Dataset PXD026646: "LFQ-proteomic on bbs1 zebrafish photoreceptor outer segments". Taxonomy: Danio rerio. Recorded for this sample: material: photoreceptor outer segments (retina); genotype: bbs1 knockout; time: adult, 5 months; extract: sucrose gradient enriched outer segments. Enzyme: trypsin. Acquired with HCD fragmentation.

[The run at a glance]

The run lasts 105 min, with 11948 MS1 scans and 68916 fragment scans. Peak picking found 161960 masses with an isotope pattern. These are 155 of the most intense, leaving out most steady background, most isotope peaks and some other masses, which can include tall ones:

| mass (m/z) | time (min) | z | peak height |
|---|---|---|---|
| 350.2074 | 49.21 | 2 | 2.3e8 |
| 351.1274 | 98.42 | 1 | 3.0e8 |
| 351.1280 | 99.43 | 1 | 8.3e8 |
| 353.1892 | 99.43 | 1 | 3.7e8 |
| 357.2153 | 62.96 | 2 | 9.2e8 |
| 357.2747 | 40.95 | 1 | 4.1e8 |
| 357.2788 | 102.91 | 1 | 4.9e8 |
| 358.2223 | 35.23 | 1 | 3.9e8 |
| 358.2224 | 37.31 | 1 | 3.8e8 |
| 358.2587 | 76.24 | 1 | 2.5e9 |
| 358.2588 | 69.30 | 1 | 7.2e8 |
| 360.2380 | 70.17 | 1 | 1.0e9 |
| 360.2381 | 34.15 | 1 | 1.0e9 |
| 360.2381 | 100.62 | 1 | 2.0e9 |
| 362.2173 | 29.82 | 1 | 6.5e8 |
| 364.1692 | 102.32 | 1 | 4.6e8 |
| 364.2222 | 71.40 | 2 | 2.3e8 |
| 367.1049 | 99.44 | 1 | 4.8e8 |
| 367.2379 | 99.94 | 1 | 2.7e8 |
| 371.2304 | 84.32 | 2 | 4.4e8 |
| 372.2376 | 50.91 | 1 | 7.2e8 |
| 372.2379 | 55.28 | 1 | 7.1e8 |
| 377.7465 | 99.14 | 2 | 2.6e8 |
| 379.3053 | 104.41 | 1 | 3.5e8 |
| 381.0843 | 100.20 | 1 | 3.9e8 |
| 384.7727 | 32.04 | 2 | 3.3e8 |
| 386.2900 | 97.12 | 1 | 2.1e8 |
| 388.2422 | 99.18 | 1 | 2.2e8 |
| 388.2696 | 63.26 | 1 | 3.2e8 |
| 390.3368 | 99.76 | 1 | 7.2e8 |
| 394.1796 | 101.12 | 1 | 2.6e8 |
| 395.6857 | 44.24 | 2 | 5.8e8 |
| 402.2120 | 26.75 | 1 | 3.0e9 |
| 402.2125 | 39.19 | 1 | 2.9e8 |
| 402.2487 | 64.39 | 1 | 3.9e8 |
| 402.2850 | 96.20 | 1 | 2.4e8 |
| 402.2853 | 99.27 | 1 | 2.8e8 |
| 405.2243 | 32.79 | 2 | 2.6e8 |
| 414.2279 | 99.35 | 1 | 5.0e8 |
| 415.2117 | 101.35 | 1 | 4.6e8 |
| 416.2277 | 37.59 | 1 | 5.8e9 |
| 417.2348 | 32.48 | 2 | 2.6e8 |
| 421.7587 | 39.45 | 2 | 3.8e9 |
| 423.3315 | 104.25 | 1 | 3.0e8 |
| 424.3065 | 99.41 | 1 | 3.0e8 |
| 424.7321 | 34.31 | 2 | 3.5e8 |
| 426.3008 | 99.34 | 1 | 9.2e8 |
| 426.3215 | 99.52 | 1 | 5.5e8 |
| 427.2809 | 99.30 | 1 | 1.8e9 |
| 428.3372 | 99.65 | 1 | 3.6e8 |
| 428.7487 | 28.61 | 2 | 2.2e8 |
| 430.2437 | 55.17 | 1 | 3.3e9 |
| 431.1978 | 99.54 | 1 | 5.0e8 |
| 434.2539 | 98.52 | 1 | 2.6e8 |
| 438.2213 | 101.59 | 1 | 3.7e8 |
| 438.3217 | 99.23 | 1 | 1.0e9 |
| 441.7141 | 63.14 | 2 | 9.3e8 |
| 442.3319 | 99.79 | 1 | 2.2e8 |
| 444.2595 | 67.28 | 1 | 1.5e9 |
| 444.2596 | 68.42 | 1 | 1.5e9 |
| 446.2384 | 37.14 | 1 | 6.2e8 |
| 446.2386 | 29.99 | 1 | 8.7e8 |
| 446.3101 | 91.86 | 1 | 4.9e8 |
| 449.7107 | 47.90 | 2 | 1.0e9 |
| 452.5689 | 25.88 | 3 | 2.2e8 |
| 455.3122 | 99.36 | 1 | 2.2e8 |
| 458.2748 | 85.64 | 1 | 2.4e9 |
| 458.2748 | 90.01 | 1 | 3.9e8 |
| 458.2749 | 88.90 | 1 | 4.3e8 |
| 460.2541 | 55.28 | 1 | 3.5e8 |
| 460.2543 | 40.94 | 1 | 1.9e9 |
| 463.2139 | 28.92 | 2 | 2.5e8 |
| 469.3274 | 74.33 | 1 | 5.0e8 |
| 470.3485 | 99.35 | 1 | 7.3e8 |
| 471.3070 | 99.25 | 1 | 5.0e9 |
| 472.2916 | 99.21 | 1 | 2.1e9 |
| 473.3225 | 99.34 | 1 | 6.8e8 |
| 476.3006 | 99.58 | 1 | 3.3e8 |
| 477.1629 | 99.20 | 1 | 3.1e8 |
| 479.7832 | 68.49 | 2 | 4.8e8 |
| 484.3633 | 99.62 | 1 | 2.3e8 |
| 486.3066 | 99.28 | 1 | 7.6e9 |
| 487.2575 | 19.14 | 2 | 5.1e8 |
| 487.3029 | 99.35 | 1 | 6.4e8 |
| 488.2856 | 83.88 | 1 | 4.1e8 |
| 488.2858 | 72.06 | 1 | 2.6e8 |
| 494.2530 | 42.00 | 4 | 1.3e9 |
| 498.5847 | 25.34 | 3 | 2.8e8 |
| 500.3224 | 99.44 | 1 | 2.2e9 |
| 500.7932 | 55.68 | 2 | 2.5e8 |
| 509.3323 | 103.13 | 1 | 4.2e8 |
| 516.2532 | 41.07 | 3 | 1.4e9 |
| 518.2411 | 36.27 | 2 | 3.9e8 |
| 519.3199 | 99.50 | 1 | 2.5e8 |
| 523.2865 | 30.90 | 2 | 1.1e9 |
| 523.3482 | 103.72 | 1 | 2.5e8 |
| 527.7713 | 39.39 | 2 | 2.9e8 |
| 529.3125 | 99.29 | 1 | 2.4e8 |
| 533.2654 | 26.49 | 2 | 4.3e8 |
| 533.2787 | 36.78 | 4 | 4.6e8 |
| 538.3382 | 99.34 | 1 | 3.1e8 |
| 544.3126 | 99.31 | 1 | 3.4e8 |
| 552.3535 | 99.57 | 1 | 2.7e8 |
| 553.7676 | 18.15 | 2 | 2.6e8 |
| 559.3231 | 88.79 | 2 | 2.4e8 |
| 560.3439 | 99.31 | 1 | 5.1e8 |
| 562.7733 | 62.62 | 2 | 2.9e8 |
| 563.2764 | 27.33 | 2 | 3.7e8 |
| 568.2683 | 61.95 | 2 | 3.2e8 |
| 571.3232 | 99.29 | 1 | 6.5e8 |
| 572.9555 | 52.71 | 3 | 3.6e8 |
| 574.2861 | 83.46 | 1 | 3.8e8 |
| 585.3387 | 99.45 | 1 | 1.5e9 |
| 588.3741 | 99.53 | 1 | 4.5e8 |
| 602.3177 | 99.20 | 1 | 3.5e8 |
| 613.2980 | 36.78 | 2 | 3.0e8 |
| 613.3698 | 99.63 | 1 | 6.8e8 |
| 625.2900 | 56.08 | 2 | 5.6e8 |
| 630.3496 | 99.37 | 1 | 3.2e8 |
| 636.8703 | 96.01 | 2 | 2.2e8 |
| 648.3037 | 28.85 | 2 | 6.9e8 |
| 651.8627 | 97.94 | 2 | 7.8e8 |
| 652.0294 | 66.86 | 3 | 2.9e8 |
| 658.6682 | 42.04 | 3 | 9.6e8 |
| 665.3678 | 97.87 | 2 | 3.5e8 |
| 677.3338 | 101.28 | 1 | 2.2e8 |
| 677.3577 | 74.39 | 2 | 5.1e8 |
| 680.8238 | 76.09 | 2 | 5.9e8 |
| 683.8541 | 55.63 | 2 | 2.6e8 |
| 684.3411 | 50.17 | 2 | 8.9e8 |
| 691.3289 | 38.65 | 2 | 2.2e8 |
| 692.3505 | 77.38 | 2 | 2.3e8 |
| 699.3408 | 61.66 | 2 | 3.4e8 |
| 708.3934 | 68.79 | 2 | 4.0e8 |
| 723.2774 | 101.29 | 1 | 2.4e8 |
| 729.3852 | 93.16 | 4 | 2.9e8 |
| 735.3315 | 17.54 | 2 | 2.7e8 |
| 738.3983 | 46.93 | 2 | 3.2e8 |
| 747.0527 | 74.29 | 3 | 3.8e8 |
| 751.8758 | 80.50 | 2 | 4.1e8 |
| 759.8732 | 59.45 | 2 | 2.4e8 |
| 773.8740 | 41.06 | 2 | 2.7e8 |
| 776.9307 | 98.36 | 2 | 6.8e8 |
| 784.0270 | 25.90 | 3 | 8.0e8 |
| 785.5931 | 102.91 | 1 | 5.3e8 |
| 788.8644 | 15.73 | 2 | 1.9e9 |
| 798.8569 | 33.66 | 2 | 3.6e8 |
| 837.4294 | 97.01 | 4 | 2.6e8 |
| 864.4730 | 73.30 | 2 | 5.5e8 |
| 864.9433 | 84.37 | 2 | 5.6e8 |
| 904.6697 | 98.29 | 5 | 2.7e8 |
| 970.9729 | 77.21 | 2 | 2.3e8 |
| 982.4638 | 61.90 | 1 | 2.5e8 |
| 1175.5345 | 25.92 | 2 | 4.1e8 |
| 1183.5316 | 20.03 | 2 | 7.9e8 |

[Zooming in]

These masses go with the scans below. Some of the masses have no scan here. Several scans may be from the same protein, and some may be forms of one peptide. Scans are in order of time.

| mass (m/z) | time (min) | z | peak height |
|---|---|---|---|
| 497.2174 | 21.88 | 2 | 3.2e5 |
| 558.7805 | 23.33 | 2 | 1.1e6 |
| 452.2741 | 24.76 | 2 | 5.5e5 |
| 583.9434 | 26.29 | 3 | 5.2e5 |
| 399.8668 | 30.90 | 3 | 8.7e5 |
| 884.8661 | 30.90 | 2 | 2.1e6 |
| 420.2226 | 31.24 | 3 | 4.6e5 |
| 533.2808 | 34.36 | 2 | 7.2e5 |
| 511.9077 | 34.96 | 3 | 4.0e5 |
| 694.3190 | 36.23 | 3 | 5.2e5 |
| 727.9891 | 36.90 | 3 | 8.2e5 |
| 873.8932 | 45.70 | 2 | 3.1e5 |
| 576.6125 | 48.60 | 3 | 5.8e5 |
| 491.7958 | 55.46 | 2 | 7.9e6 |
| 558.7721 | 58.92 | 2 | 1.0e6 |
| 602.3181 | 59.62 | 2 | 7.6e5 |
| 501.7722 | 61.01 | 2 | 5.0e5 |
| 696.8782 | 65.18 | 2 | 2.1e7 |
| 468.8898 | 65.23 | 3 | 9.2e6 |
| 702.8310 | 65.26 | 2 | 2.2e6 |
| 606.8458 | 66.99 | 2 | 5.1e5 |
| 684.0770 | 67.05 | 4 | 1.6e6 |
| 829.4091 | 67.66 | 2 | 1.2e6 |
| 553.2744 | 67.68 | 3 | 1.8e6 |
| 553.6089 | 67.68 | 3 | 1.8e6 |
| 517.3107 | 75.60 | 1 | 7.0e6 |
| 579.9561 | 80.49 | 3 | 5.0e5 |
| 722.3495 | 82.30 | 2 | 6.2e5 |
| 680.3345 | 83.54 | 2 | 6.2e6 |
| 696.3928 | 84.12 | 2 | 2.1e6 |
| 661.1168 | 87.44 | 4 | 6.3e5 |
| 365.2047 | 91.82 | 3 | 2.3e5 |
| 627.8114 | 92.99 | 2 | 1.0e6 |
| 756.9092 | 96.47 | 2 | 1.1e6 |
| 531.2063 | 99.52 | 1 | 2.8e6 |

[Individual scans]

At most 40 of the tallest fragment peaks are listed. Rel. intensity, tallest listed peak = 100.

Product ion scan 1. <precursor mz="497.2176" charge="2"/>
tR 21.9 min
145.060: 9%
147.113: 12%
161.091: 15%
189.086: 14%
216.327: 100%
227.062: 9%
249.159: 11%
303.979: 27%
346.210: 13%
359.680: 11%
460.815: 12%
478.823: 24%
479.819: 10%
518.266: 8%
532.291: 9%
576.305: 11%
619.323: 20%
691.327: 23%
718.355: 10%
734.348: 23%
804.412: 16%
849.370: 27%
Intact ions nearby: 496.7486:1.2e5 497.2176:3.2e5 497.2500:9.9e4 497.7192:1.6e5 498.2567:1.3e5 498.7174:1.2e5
Top hit: GSDDSWAQK (0.99)
Fragment annotation: y1 = 147.113; y3 = 346.210; y4 = 532.291; y5 = 619.323; y6 = 734.348; y7 = 849.370; b2 = 145.060

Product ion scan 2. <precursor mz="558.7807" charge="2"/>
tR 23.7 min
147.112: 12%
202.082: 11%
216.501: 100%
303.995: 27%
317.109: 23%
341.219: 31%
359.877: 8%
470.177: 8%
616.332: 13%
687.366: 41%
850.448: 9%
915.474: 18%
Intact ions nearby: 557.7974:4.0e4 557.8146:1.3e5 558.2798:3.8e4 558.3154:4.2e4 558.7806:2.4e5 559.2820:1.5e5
Top hit: SNDLASSTPPK (0.99)
Fragment annotation: y1 = 147.112; y3 = 341.219; y6 = 616.332; y7 = 687.366; y9 = 915.474; b2 = 202.082; b3 = 317.109

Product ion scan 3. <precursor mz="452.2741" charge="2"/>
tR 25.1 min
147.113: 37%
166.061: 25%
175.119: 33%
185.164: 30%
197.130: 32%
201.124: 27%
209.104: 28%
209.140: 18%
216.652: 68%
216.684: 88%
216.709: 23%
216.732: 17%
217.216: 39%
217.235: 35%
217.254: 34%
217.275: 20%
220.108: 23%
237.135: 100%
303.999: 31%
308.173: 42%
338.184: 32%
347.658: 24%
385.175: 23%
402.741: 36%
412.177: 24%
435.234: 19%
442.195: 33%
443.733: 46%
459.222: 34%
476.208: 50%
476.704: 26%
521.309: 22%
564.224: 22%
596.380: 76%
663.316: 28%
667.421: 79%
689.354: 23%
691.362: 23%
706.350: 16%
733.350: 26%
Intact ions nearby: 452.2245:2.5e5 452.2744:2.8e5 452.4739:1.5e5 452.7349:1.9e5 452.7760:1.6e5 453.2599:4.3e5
Top hit: VHAPPAALK (0.75)
Fragment annotation: y1 = 147.113; y6 = 596.380; y7 = 667.421; y8 2+ = 402.741; b2 = 237.135; b3 = 308.173; a2 = 209.140

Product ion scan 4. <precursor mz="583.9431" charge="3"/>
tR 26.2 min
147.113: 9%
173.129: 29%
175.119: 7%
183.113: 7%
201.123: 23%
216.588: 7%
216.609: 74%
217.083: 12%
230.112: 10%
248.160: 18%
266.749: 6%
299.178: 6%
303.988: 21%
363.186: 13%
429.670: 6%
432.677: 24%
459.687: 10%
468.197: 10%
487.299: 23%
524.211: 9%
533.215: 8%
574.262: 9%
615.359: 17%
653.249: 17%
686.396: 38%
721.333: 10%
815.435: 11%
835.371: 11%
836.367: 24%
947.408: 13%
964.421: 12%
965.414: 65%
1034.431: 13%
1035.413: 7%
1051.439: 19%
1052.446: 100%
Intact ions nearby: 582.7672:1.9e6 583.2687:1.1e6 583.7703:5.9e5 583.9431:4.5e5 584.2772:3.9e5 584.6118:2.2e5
Top hit: PSSHDEPNAEAQAQLR (0.99)
Fragment annotation: y1 = 175.119; y4 = 487.299; y5 = 615.359; y6 = 686.396; y7 = 815.435; b5 = 524.211; b6 = 653.249; b8 2+ = 432.677; b9 2+ = 468.197; b9-NH3 2+ = 459.687

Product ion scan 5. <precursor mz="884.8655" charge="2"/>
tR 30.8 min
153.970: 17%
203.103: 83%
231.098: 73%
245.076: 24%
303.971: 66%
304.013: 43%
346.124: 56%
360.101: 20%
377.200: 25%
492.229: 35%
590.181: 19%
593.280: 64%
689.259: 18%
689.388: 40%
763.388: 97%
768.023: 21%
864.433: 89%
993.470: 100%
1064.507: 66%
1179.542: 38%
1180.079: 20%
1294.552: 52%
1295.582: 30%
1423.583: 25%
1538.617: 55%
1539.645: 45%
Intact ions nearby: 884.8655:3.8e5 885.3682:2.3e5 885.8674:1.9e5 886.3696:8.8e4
Top hit: TEDEDDAETGLTDTEK (0.99)
Fragment annotation: y3 = 377.200; y4 = 492.229; y5 = 593.280; y7 = 763.388; y8 = 864.433; y9 = 993.470; y10 = 1064.507; y11 = 1179.542; y12 = 1294.552; y13 = 1423.583; y14 = 1538.617; b2 = 231.098; b3 = 346.124; a2 = 203.103; int. ED = 245.076; int. DED = 360.101

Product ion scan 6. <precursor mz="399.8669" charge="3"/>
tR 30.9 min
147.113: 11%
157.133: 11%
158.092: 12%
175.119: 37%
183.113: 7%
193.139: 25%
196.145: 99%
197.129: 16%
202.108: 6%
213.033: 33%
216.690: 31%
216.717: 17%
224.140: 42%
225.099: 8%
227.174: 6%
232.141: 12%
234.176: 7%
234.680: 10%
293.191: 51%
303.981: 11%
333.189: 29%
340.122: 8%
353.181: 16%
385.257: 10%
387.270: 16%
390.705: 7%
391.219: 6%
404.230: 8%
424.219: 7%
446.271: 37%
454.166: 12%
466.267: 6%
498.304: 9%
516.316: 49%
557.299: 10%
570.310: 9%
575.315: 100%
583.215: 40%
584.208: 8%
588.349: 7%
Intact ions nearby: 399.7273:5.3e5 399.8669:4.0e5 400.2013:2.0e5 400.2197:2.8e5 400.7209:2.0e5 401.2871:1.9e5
Top hit: SHDNEVEVLR (0.99)
Fragment annotation: y1 = 175.119; y3 = 387.270; y4 = 516.316; b2 = 225.099; b3 = 340.122; b4 = 454.166; b5 = 583.215; y1-NH3 = 158.092; y4-H2O = 498.304

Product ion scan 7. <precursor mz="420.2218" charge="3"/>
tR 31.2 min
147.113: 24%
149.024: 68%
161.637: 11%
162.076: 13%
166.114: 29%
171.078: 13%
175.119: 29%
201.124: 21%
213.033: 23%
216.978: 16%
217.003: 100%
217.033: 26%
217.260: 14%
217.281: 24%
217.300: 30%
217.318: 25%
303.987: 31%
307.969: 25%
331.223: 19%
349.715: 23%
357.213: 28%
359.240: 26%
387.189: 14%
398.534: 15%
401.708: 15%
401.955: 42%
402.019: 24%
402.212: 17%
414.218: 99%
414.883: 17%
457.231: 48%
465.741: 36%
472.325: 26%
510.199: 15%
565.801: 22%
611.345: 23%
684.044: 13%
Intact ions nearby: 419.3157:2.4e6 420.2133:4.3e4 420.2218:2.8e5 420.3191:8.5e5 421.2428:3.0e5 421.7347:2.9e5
Top hit: QSLQNELDRR (0.98)
Fragment annotation: y1 = 175.119; y2 = 331.223; y2 2+ = 166.114; y6 2+ = 401.708; y7 2+ = 465.741; y9 2+ = 565.801; y7-NH3 2+ = 457.231; precursor-H2O 3+ = 414.218

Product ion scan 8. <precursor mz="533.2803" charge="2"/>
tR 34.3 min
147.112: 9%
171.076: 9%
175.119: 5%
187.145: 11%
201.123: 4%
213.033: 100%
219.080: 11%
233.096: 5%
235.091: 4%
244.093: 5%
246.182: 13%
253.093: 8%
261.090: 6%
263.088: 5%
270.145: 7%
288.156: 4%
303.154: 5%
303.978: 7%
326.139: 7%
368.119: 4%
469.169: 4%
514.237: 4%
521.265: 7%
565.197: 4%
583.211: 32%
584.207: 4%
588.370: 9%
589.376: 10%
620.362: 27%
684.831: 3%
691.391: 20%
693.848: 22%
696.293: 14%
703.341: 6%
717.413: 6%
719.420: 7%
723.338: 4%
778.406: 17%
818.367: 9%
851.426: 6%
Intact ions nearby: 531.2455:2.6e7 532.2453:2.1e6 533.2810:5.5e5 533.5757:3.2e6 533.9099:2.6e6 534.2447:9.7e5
Top hit: SSLSGLTSGTR (0.90)
Fragment annotation: y1 = 175.119; y5 = 521.265; y8 = 778.406; b3 = 288.156; b3-H2O = 270.145

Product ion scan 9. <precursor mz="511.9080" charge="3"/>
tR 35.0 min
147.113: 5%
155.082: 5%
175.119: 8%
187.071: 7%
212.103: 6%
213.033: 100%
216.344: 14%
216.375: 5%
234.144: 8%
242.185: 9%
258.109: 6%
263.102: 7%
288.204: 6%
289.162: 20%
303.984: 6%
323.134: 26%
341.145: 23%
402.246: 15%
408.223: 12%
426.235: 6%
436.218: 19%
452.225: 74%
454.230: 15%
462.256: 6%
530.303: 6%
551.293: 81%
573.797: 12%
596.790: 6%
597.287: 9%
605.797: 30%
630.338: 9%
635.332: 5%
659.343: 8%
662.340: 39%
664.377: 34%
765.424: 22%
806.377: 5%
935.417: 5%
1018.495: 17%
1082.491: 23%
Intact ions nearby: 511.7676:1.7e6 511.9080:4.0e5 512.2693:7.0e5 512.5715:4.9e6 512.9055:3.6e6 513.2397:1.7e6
Top hit: FDVGTDTYDTSGKK (0.60)
Fragment annotation: y1 = 147.113; y6 = 635.332; b2 = 263.102
Probable co-eluting peptide: EGATLVYGGR (2+), giving y1 = 175.119; b2 = 187.071; b3 = 258.109; y3 = 289.162; y4 = 452.225; y5 = 551.293; y6 = 664.377; y7 = 765.424

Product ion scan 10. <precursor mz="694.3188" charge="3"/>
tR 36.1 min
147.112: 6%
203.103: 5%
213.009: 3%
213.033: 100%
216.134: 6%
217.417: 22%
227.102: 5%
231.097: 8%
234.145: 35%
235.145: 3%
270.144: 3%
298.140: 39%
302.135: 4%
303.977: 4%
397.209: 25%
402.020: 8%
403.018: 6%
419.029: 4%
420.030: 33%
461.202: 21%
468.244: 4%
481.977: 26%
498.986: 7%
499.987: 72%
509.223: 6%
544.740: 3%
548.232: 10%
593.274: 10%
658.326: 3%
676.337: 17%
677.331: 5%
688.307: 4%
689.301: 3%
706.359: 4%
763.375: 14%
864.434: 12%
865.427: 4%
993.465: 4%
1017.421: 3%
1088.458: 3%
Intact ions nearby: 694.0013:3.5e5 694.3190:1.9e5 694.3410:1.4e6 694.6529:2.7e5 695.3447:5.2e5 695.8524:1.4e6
Top hit: TEALKDEDDAETGLTDTEK (0.99)
Fragment annotation: y1 = 147.112; y5 = 593.274; y6 = 706.359; y7 = 763.375; y8 = 864.434; y9 = 993.465; b2 = 231.097; b3 = 302.135; b9 = 1017.421; b9 2+ = 509.223; b10 = 1088.458; b10 2+ = 544.740; b13 2+ = 688.307; b4-H2O = 397.209; a2 = 203.103

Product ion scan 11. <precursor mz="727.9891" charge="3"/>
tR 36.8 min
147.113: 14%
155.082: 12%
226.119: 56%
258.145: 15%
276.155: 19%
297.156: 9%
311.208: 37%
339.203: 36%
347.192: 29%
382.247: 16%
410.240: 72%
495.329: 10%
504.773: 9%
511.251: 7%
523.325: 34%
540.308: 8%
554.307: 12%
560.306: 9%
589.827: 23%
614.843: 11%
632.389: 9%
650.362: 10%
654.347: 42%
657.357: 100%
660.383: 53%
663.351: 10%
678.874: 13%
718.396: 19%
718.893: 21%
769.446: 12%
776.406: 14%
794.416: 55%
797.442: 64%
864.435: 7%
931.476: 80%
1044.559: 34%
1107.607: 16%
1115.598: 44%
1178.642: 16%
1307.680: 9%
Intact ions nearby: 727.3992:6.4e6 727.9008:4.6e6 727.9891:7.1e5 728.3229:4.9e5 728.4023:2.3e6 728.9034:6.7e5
Top hit: DGIKTEDEDDAETGLTDTEK (0.60)
Fragment annotation: y1 = 147.113; y2 = 276.155; y8 = 864.435; b5 2+ = 258.145

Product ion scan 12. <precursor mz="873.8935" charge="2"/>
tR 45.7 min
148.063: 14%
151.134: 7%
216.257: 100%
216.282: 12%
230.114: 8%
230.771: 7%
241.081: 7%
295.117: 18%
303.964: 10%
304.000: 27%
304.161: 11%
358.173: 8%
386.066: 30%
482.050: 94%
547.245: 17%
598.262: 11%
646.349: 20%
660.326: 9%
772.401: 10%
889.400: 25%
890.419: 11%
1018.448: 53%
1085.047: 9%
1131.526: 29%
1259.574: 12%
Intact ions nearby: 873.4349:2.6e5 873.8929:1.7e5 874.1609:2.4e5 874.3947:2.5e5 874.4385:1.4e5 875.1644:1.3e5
Top hit: EETQQLENDLNEER (0.99)
Fragment annotation: y2 = 304.161; y4 = 547.245; y5 = 660.326; y7 = 889.400; y8 = 1018.448; y9 = 1131.526; y10 = 1259.574; b2-H2O = 241.081; int. TQQ = 358.173

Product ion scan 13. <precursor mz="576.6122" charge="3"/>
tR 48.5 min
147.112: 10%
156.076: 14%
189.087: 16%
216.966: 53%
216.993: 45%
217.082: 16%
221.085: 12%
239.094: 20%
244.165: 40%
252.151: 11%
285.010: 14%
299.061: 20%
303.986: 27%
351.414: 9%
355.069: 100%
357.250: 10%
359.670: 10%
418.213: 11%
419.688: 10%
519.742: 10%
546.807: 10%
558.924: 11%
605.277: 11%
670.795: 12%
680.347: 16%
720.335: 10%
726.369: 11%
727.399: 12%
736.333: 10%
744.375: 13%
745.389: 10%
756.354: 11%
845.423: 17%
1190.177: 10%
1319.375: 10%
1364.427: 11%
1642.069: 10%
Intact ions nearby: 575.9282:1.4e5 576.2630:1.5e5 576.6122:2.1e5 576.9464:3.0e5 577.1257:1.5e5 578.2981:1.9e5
Top hit: QEHQVNFTEEELPK (0.90)
Fragment annotation: y1 = 147.112; y2 = 244.165; y3 = 357.250; y6 = 744.375; y7 = 845.423; b6 = 736.333; y6-H2O = 726.369; b6-H2O 2+ = 359.670

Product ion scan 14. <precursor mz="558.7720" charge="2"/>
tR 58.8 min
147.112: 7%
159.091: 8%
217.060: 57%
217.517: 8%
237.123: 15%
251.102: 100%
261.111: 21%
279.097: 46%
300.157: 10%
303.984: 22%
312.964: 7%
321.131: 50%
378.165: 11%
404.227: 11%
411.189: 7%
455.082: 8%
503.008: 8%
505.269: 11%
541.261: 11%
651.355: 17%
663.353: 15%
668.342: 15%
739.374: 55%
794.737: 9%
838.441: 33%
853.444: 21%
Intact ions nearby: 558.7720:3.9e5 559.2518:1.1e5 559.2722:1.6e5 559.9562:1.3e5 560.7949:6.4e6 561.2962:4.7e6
Top hit: DYVAYTWAK (0.99)
Fragment annotation: y1 = 147.112; y3 = 404.227; y5 = 668.342; y6 = 739.374; y7 = 838.441; b2 = 279.097; b3 = 378.165; a2 = 251.102; W immonium = 159.091

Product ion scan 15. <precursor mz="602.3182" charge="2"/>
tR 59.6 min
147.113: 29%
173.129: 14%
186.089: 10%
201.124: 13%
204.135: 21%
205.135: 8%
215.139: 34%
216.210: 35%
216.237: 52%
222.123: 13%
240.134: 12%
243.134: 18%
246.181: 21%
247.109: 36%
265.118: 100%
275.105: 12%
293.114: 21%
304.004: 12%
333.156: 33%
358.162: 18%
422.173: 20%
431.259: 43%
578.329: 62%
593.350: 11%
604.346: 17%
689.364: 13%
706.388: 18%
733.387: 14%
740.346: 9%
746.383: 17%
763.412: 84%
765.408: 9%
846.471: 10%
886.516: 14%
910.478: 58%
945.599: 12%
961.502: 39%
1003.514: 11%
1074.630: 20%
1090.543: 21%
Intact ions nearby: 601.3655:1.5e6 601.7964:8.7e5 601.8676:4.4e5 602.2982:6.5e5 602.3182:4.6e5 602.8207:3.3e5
Top hit: IEDLEMQVVK (0.99)
Fragment annotation: y1 = 147.113; y2 = 246.181; y5 = 604.346; y6 = 733.387; y7 = 846.471; y8 = 961.502; y9 = 1090.543; b2 = 243.134; b3 = 358.162; a2 = 215.139
Probable co-eluting peptide: EYFGQFGQVK (2+), giving b2 = 293.114; y4 = 431.259; y5 = 578.329; y6 = 706.388; y7 = 763.412; y8 = 910.478

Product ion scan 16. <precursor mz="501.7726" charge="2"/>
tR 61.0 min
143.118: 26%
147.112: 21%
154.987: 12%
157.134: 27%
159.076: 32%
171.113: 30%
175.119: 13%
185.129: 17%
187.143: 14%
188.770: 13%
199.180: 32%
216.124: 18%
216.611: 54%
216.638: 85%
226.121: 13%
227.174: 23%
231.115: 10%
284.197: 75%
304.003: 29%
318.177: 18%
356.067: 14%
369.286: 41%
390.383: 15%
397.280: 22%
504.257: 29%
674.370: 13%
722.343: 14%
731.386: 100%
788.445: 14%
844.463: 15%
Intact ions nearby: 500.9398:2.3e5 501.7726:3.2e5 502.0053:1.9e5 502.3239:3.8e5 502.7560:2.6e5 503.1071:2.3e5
Top hit: TGLGGIWGNK (0.99)
Fragment annotation: y1 = 147.112; y3 = 318.177; y4 = 504.257; y6 = 674.370; y7 = 731.386; y8 = 844.463; b2 = 159.076

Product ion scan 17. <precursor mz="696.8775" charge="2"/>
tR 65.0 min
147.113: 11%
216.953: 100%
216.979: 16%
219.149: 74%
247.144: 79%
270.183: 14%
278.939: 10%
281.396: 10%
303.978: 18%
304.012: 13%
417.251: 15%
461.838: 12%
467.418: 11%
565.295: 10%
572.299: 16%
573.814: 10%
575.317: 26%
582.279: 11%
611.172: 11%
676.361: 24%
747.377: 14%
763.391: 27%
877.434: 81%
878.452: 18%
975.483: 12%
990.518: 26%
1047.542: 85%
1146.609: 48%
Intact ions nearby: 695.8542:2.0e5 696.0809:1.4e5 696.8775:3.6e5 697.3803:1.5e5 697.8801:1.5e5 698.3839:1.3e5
Top hit: VFVGLNSTGTELR (0.99)
Fragment annotation: y3 = 417.251; y5 = 575.317; y6 = 676.361; y7 = 763.391; y8 = 877.434; y9 = 990.518; y10 = 1047.542; y11 = 1146.609; y11 2+ = 573.814; b2 = 247.144; y11-NH3 2+ = 565.295; a2 = 219.149; int. VGL = 270.183

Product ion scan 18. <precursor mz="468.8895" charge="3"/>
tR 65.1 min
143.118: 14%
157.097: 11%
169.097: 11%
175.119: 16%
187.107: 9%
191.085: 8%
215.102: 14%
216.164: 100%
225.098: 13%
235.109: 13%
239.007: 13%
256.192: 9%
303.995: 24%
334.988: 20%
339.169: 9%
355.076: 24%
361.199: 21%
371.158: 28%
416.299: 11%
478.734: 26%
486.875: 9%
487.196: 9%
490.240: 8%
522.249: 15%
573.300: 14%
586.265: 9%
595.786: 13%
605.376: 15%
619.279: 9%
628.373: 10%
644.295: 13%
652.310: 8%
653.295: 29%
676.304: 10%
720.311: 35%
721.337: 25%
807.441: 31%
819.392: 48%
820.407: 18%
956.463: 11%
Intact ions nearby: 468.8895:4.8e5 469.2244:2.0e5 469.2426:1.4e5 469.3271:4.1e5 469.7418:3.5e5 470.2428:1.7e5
Top hit: VDFSHVTEEWR (0.99)
Fragment annotation: y1 = 175.119; y2 = 361.199; y3 = 490.240; y4 = 619.279; y6 = 819.392; y7 = 956.463; y7 2+ = 478.734; y8 2+ = 522.249; y9 2+ = 595.786; y10 2+ = 653.295; b2 = 215.102; b5 = 586.265; y10-H2O 2+ = 644.295; a2 = 187.107; int. DFSH = 487.196

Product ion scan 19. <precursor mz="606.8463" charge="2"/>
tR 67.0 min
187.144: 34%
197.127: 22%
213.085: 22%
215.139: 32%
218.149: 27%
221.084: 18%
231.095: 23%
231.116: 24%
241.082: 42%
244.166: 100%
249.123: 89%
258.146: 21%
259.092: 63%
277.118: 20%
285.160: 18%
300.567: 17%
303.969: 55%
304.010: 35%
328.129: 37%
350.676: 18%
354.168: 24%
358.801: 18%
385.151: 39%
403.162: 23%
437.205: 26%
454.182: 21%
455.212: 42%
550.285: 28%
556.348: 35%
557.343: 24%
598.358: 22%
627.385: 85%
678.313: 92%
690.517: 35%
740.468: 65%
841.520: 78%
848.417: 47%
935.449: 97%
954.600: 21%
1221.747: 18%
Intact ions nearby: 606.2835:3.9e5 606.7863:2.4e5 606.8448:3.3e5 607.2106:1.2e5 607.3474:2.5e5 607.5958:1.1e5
Top hit: EEITLAVNVPK (0.99)
Fragment annotation: y2 = 244.166; y5 = 556.348; y6 = 627.385; y7 = 740.468; y8 = 841.520; y9 = 954.600; b2 = 259.092; b2-H2O = 241.082; b3-H2O = 354.168; b4-H2O = 455.212; a2 = 231.095

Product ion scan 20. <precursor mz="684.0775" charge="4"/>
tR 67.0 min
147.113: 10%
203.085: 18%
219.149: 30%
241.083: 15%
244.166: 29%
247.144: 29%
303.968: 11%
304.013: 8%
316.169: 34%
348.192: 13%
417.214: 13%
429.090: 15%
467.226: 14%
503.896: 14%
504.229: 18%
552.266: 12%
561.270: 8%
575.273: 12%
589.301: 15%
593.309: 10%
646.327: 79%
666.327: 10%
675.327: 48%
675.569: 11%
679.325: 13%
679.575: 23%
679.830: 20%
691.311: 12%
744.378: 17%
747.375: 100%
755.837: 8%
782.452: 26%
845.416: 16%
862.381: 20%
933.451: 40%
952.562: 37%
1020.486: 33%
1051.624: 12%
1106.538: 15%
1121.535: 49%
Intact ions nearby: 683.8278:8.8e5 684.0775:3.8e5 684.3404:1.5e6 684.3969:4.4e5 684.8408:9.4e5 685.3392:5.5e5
Top hit: QEESDFLRQEHQVNFTEEELPK as its M+1 isotope (0.60)
Fragment annotation: y1 = 147.113; y2 = 244.166; y6 = 744.378; y9 = 1106.538; y18-NH3 2+ = 1121.535; b2-NH3 = 241.083; b11-H2O 2+ = 691.311; b12-NH3 2+ = 755.837; b14-NH3 2+ = 862.381; precursor-H2O 4+ = 679.325; precursor-NH3 4+ = 679.575; precursor-NH3 4+ isotope = 679.830

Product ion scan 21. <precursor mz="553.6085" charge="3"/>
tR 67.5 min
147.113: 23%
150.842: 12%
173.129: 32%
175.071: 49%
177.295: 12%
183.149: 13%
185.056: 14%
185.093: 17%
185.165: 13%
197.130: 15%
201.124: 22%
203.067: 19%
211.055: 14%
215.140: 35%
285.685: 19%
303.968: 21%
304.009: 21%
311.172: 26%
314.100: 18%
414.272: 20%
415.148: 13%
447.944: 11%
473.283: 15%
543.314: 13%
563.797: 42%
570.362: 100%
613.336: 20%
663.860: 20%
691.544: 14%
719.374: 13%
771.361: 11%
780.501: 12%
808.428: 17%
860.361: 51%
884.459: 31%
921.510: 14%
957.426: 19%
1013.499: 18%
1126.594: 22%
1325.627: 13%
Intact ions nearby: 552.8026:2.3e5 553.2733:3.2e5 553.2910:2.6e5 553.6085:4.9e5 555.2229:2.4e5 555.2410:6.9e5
Top hit: DSETVLEGFHEGPLK as its M+1 isotope (0.99)
Fragment annotation: y1 = 147.113; y4 = 414.272; y5 = 543.314; y8 = 884.459; y9 = 1013.499; y10 = 1126.594; y10 2+ = 563.797; y11 2+ = 613.336; y12 2+ = 663.860; b2 = 203.067; y13-H2O 2+ = 719.374; b2-H2O = 185.056; b3-H2O = 314.100; b4-H2O = 415.148; a2 = 175.071

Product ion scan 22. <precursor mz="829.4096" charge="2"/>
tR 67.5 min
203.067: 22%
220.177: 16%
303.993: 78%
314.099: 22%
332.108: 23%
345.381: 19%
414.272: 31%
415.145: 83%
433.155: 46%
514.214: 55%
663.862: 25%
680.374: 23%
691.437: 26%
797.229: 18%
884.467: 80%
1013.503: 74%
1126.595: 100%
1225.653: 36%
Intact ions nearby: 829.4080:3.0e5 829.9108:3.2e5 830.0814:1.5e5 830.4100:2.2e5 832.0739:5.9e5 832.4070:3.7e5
Top hit: DSETVLEGFHEGPLK (0.99)
Fragment annotation: y4 = 414.272; y6 = 680.374; y8 = 884.467; y9 = 1013.503; y10 = 1126.595; y11 = 1225.653; y12 2+ = 663.862; b2 = 203.067; b3 = 332.108; b4 = 433.155; b3-H2O = 314.099; b4-H2O = 415.145; b5-H2O = 514.214

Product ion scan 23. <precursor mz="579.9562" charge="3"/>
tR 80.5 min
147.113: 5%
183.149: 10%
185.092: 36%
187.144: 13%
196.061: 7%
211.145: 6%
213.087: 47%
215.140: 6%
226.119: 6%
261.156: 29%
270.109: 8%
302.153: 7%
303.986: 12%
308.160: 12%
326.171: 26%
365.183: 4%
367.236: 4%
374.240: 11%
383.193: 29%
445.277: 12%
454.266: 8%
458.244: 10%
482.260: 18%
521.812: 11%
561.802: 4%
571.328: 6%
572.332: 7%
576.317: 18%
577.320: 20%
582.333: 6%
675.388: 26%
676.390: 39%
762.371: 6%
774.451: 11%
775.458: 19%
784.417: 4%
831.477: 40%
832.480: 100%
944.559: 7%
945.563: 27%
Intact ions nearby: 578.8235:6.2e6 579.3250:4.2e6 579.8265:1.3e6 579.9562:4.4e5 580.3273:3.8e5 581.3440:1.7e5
Top hit: TLVM[Oxidation]TVYDFDRFSK (0.60)
Fragment annotation: y1 = 147.113; y12 2+ = 762.371; b2 = 215.140; a2 = 187.144
Probable co-eluting peptide: DPLGVVMAINK (2+), giving b2 = 213.087; y2 = 261.156; b3 = 326.171; y3 = 374.240; b4 = 383.193; y4 = 445.277; b5 = 482.260; y5 = 576.317; y6 = 675.388; y7 = 774.451; y8 = 831.477; y9 = 944.559

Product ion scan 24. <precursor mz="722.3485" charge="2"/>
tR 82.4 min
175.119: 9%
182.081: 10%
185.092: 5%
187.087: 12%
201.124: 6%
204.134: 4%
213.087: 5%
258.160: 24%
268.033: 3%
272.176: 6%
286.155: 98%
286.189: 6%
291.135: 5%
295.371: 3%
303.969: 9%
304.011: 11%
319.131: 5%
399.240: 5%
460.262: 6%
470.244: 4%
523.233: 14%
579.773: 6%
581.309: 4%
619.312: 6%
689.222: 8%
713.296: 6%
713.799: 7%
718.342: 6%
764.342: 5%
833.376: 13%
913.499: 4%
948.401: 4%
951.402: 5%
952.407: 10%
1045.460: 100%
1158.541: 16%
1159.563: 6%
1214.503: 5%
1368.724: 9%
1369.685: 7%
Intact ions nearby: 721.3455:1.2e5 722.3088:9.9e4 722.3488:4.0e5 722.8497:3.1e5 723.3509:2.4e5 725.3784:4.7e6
Top hit: VWIPDDEEVWR (0.99)
Fragment annotation: y1 = 175.119; y3 = 460.262; y5 = 718.342; y6 = 833.376; y7 = 948.401; y8 = 1045.460; y8 2+ = 523.233; y9 = 1158.541; y9 2+ = 579.773; b2 = 286.155; b3 = 399.240; a2 = 258.160; int. PD-CO = 185.092; int. PD = 213.087

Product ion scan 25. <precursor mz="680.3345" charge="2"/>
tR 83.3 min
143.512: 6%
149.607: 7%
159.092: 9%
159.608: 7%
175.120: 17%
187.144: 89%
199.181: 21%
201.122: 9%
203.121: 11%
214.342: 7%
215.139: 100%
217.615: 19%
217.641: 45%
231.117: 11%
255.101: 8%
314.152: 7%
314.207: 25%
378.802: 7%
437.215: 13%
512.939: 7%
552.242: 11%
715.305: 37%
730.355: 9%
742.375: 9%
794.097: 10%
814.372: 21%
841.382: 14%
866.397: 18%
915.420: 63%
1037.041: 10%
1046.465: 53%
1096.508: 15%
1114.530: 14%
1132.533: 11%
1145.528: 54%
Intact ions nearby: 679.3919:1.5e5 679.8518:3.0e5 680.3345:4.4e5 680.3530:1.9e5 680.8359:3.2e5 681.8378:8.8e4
Top hit: TLVMTVYDFDR (0.99)
Fragment annotation: y1 = 175.120; y3 = 437.215; y4 = 552.242; y5 = 715.305; y6 = 814.372; y7 = 915.420; y8 = 1046.465; y9 = 1145.528; b2 = 215.139; b3 = 314.207; a2 = 187.144; int. TV = 201.122; int. VM-CO = 203.121; int. VM = 231.117

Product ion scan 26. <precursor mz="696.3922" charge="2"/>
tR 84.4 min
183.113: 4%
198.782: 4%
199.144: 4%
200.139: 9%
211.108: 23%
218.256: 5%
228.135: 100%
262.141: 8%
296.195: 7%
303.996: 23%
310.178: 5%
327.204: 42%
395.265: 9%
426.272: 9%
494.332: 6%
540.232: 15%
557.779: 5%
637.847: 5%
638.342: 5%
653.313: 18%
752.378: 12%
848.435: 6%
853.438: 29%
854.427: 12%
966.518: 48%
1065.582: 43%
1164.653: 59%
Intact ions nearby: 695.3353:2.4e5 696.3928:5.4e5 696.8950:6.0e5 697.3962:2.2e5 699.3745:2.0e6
Top hit: VQVVITVLDYDK (0.99)
Fragment annotation: y2 = 262.141; y4 = 540.232; y5 = 653.313; y6 = 752.378; y7 = 853.438; y8 = 966.518; y9 = 1065.582; y10 = 1164.653; b2 = 228.135; b3 = 327.204; b4 = 426.272; y11-NH3 2+ = 638.342; b2-NH3 = 211.108; b3-NH3 = 310.178; a2 = 200.139; int. VV = 199.144

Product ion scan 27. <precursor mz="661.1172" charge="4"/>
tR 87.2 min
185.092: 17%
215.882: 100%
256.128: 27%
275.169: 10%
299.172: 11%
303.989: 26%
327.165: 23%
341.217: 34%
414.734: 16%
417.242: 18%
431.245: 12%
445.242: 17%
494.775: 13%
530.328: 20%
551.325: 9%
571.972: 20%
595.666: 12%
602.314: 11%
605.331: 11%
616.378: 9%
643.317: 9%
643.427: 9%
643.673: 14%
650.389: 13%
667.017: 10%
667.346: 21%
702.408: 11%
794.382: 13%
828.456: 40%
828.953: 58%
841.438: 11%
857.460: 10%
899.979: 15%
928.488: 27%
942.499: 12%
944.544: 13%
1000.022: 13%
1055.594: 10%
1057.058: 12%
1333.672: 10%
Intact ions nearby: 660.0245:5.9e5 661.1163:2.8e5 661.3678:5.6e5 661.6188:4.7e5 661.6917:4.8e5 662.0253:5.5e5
Top hit: RPIAQWHVLKPEEEVDALLAAQK (0.90)
Fragment annotation: y2 = 275.169; y4 = 417.242; y5 = 530.328; b7 2+ = 445.242; b8 2+ = 494.775; b14 2+ = 857.460; b14 3+ = 571.972; b17 2+ = 1000.022; b17 3+ = 667.017; b17 3+ isotope = 667.346
Probable co-eluting peptide: SPAAPLLYDINPDFKPPK (3+), giving b2 = 185.092; b3 = 256.128; b4 = 327.165; y3 = 341.217; y5 = 616.378; b7 = 650.389; y7 = 828.456; y8 = 942.499; y11 = 1333.672

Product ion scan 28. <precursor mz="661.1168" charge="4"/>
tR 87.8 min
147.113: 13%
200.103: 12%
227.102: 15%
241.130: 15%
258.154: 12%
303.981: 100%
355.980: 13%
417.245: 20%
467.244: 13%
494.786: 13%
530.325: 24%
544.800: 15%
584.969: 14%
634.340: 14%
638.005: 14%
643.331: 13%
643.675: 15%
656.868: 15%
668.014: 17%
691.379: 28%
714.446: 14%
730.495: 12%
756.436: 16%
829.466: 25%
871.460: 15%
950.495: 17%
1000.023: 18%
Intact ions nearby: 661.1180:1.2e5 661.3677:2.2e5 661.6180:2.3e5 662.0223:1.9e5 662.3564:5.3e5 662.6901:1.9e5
The same precursor as scan 27. Recurring here: scan 27's b8 2+, b17 2+, y4 and y5.
Top hit: RPIAQWHVLKPEEEVDALLAAQK (0.90)
Fragment annotation: y1 = 147.113; y4 = 417.245; y5 = 530.325; y7 = 714.446; y8 = 829.466; b8 2+ = 494.786; b16 3+ = 643.331; b17 2+ = 1000.023; b7-H2O = 871.460; precursor-NH3 4+ = 656.868

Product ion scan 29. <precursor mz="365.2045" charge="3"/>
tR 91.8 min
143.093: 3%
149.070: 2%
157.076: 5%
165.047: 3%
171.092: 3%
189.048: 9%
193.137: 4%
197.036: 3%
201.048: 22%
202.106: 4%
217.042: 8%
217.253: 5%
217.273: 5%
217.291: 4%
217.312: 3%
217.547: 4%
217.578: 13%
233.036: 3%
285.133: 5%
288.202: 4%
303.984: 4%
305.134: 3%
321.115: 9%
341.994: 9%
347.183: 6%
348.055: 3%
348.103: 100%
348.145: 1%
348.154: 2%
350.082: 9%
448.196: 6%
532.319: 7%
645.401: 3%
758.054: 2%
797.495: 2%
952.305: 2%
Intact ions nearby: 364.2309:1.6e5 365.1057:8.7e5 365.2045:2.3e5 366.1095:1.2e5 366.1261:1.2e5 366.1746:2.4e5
Top hit: YFHLPFLR as its M+1 isotope (0.30)
Fragment annotation: y2 = 288.202; y4 = 532.319; y5 = 645.401; b3 = 448.196

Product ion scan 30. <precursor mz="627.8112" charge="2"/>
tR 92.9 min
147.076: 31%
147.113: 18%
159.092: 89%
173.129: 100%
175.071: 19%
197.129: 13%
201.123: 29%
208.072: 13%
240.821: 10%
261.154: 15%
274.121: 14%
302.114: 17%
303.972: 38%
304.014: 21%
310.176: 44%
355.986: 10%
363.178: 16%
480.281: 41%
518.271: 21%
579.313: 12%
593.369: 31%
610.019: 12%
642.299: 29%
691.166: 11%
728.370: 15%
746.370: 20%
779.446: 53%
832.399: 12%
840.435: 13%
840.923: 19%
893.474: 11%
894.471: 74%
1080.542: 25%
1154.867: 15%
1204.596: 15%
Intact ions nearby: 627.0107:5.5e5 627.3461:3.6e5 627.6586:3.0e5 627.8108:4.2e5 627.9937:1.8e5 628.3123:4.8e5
Top hit: SSWDWIGIYK (0.99)
Fragment annotation: y1 = 147.113; y2 = 310.176; y4 = 480.281; y5 = 593.369; y6 = 779.446; y7 = 894.471; y8 = 1080.542; b2 = 175.071; a2 = 147.076; int. SW = 274.121; int. WD = 302.114; W immonium = 159.092

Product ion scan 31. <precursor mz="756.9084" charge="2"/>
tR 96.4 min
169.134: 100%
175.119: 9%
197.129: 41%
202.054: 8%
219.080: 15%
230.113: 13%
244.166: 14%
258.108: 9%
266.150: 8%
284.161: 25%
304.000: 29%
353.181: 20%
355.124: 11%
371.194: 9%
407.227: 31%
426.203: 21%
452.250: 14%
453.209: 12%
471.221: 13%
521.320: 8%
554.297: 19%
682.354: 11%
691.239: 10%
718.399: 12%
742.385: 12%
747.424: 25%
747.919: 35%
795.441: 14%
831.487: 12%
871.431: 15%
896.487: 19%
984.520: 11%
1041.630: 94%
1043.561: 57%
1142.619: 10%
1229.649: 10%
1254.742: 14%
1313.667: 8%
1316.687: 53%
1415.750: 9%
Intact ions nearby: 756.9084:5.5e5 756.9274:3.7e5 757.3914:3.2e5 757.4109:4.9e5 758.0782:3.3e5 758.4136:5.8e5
Top hit: PVSSVFTLQFPYK (0.99)
Fragment annotation: y3 = 407.227; y4 = 554.297; y5 = 682.354; y6 = 795.441; y7 = 896.487; y8 = 1043.561; y9 = 1142.619; y10 = 1229.649; y11 = 1316.687; y12 = 1415.750; b2 = 197.129; b3 = 284.161; b4 = 371.194; b3-H2O = 266.150; b4-H2O = 353.181; b5-H2O = 452.250; a2 = 169.134

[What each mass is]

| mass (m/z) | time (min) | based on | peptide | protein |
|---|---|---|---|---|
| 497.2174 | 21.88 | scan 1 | GSDDSWAQK | myo5aa |
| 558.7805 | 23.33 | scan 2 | SNDLASSTPPK | inpp5jb |
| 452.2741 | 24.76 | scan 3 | VHAPPAALK (uncertain) | inpp5jb, if the peptide is right |
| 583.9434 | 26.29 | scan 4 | PSSHDEPNAEAQAQLR | inpp5jb |
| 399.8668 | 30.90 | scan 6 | SHDNEVEVLR | myo5aa |
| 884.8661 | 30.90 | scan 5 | TEDEDDAETGLTDTEK | syt1a |
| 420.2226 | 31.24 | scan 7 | QSLQNELDRR | myo5aa |
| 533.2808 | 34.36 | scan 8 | SSLSGLTSGTR | inpp5jb |
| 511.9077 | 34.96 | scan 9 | FDVGTDTYDTSGKK (uncertain) | inpp5jb, if the peptide is right |
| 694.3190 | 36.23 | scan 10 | TEALKDEDDAETGLTDTEK | a variant or close relative of syt1a |
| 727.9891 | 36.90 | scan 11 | DGIKTEDEDDAETGLTDTEK (uncertain) | syt1a, if the peptide is right |
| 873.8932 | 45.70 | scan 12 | EETQQLENDLNEER | myo5aa |
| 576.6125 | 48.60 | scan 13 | QEHQVNFTEEELPK | inpp5jb |
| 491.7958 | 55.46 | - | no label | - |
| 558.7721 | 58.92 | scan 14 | DYVAYTWAK | inpp5jb |
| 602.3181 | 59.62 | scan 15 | IEDLEMQVVK | inpp5jb |
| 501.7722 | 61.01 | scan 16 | TGLGGIWGNK | inpp5jb |
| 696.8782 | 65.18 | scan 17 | VFVGLNSTGTELR | syt1a |
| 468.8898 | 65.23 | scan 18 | VDFSHVTEEWR | syt1a |
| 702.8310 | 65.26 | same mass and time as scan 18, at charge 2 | VDFSHVTEEWR | syt1a |
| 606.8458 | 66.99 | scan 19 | EEITLAVNVPK | myo5aa |
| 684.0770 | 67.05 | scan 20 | QEESDFLRQEHQVNFTEEELPK as its M+1 isotope (uncertain) | inpp5jb, if the peptide is right |
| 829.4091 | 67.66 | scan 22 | DSETVLEGFHEGPLK | inpp5jb |
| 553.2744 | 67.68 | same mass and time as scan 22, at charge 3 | DSETVLEGFHEGPLK | inpp5jb |
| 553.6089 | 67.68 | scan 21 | DSETVLEGFHEGPLK as its M+1 isotope | inpp5jb |
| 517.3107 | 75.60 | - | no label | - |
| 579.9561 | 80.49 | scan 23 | TLVM[Oxidation]TVYDFDRFSK (uncertain) | syt1a, if the peptide is right |
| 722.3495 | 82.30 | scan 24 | VWIPDDEEVWR | myo5aa |
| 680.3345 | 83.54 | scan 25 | TLVMTVYDFDR | syt1a |
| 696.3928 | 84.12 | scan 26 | VQVVITVLDYDK | syt1a |
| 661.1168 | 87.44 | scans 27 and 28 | RPIAQWHVLKPEEEVDALLAAQK | syt1a |
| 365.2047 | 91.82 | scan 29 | YFHLPFLR as its M+1 isotope (only a guess) | inpp5jb, if the peptide is right |
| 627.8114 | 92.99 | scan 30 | SSWDWIGIYK | inpp5jb |
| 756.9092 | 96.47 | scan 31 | PVSSVFTLQFPYK | inpp5jb |
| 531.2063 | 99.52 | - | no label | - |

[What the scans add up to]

- Scans 1, 6, 7, 12, 19 and 24: 6 peptides of Unconventional myosin-Va (myo5aa, A0AB32TCA0). These scans cover residues 15-25, 520-528, 1063-1076, 1098-1108, 1169-1178 and 1375-1384 of its 1892 residues.
- Scans 2, 4, 8, 13, 14, 15, 16, 21, 22, 30 and 31: 10 peptides of Phosphatidylinositol 4,5-bisphosphate 5-phosphatase A (inpp5jb, A0A8M1RLT2). These scans cover residues 13-23, 66-81, 252-261, 329-338, 360-374, 421-431, 450-462, 495-504, 512-520 and 529-542 of its 657 residues. Scans 3, 9, 20 and 29 may belong here too.
- Scans 5, 10, 17, 18, 25, 26, 27 and 28: 7 peptides of Synaptotagmin-1a isoform X2 (syt1a, A0AC58J6C5) or of its close relatives. Scans 11 and 23 may belong here too.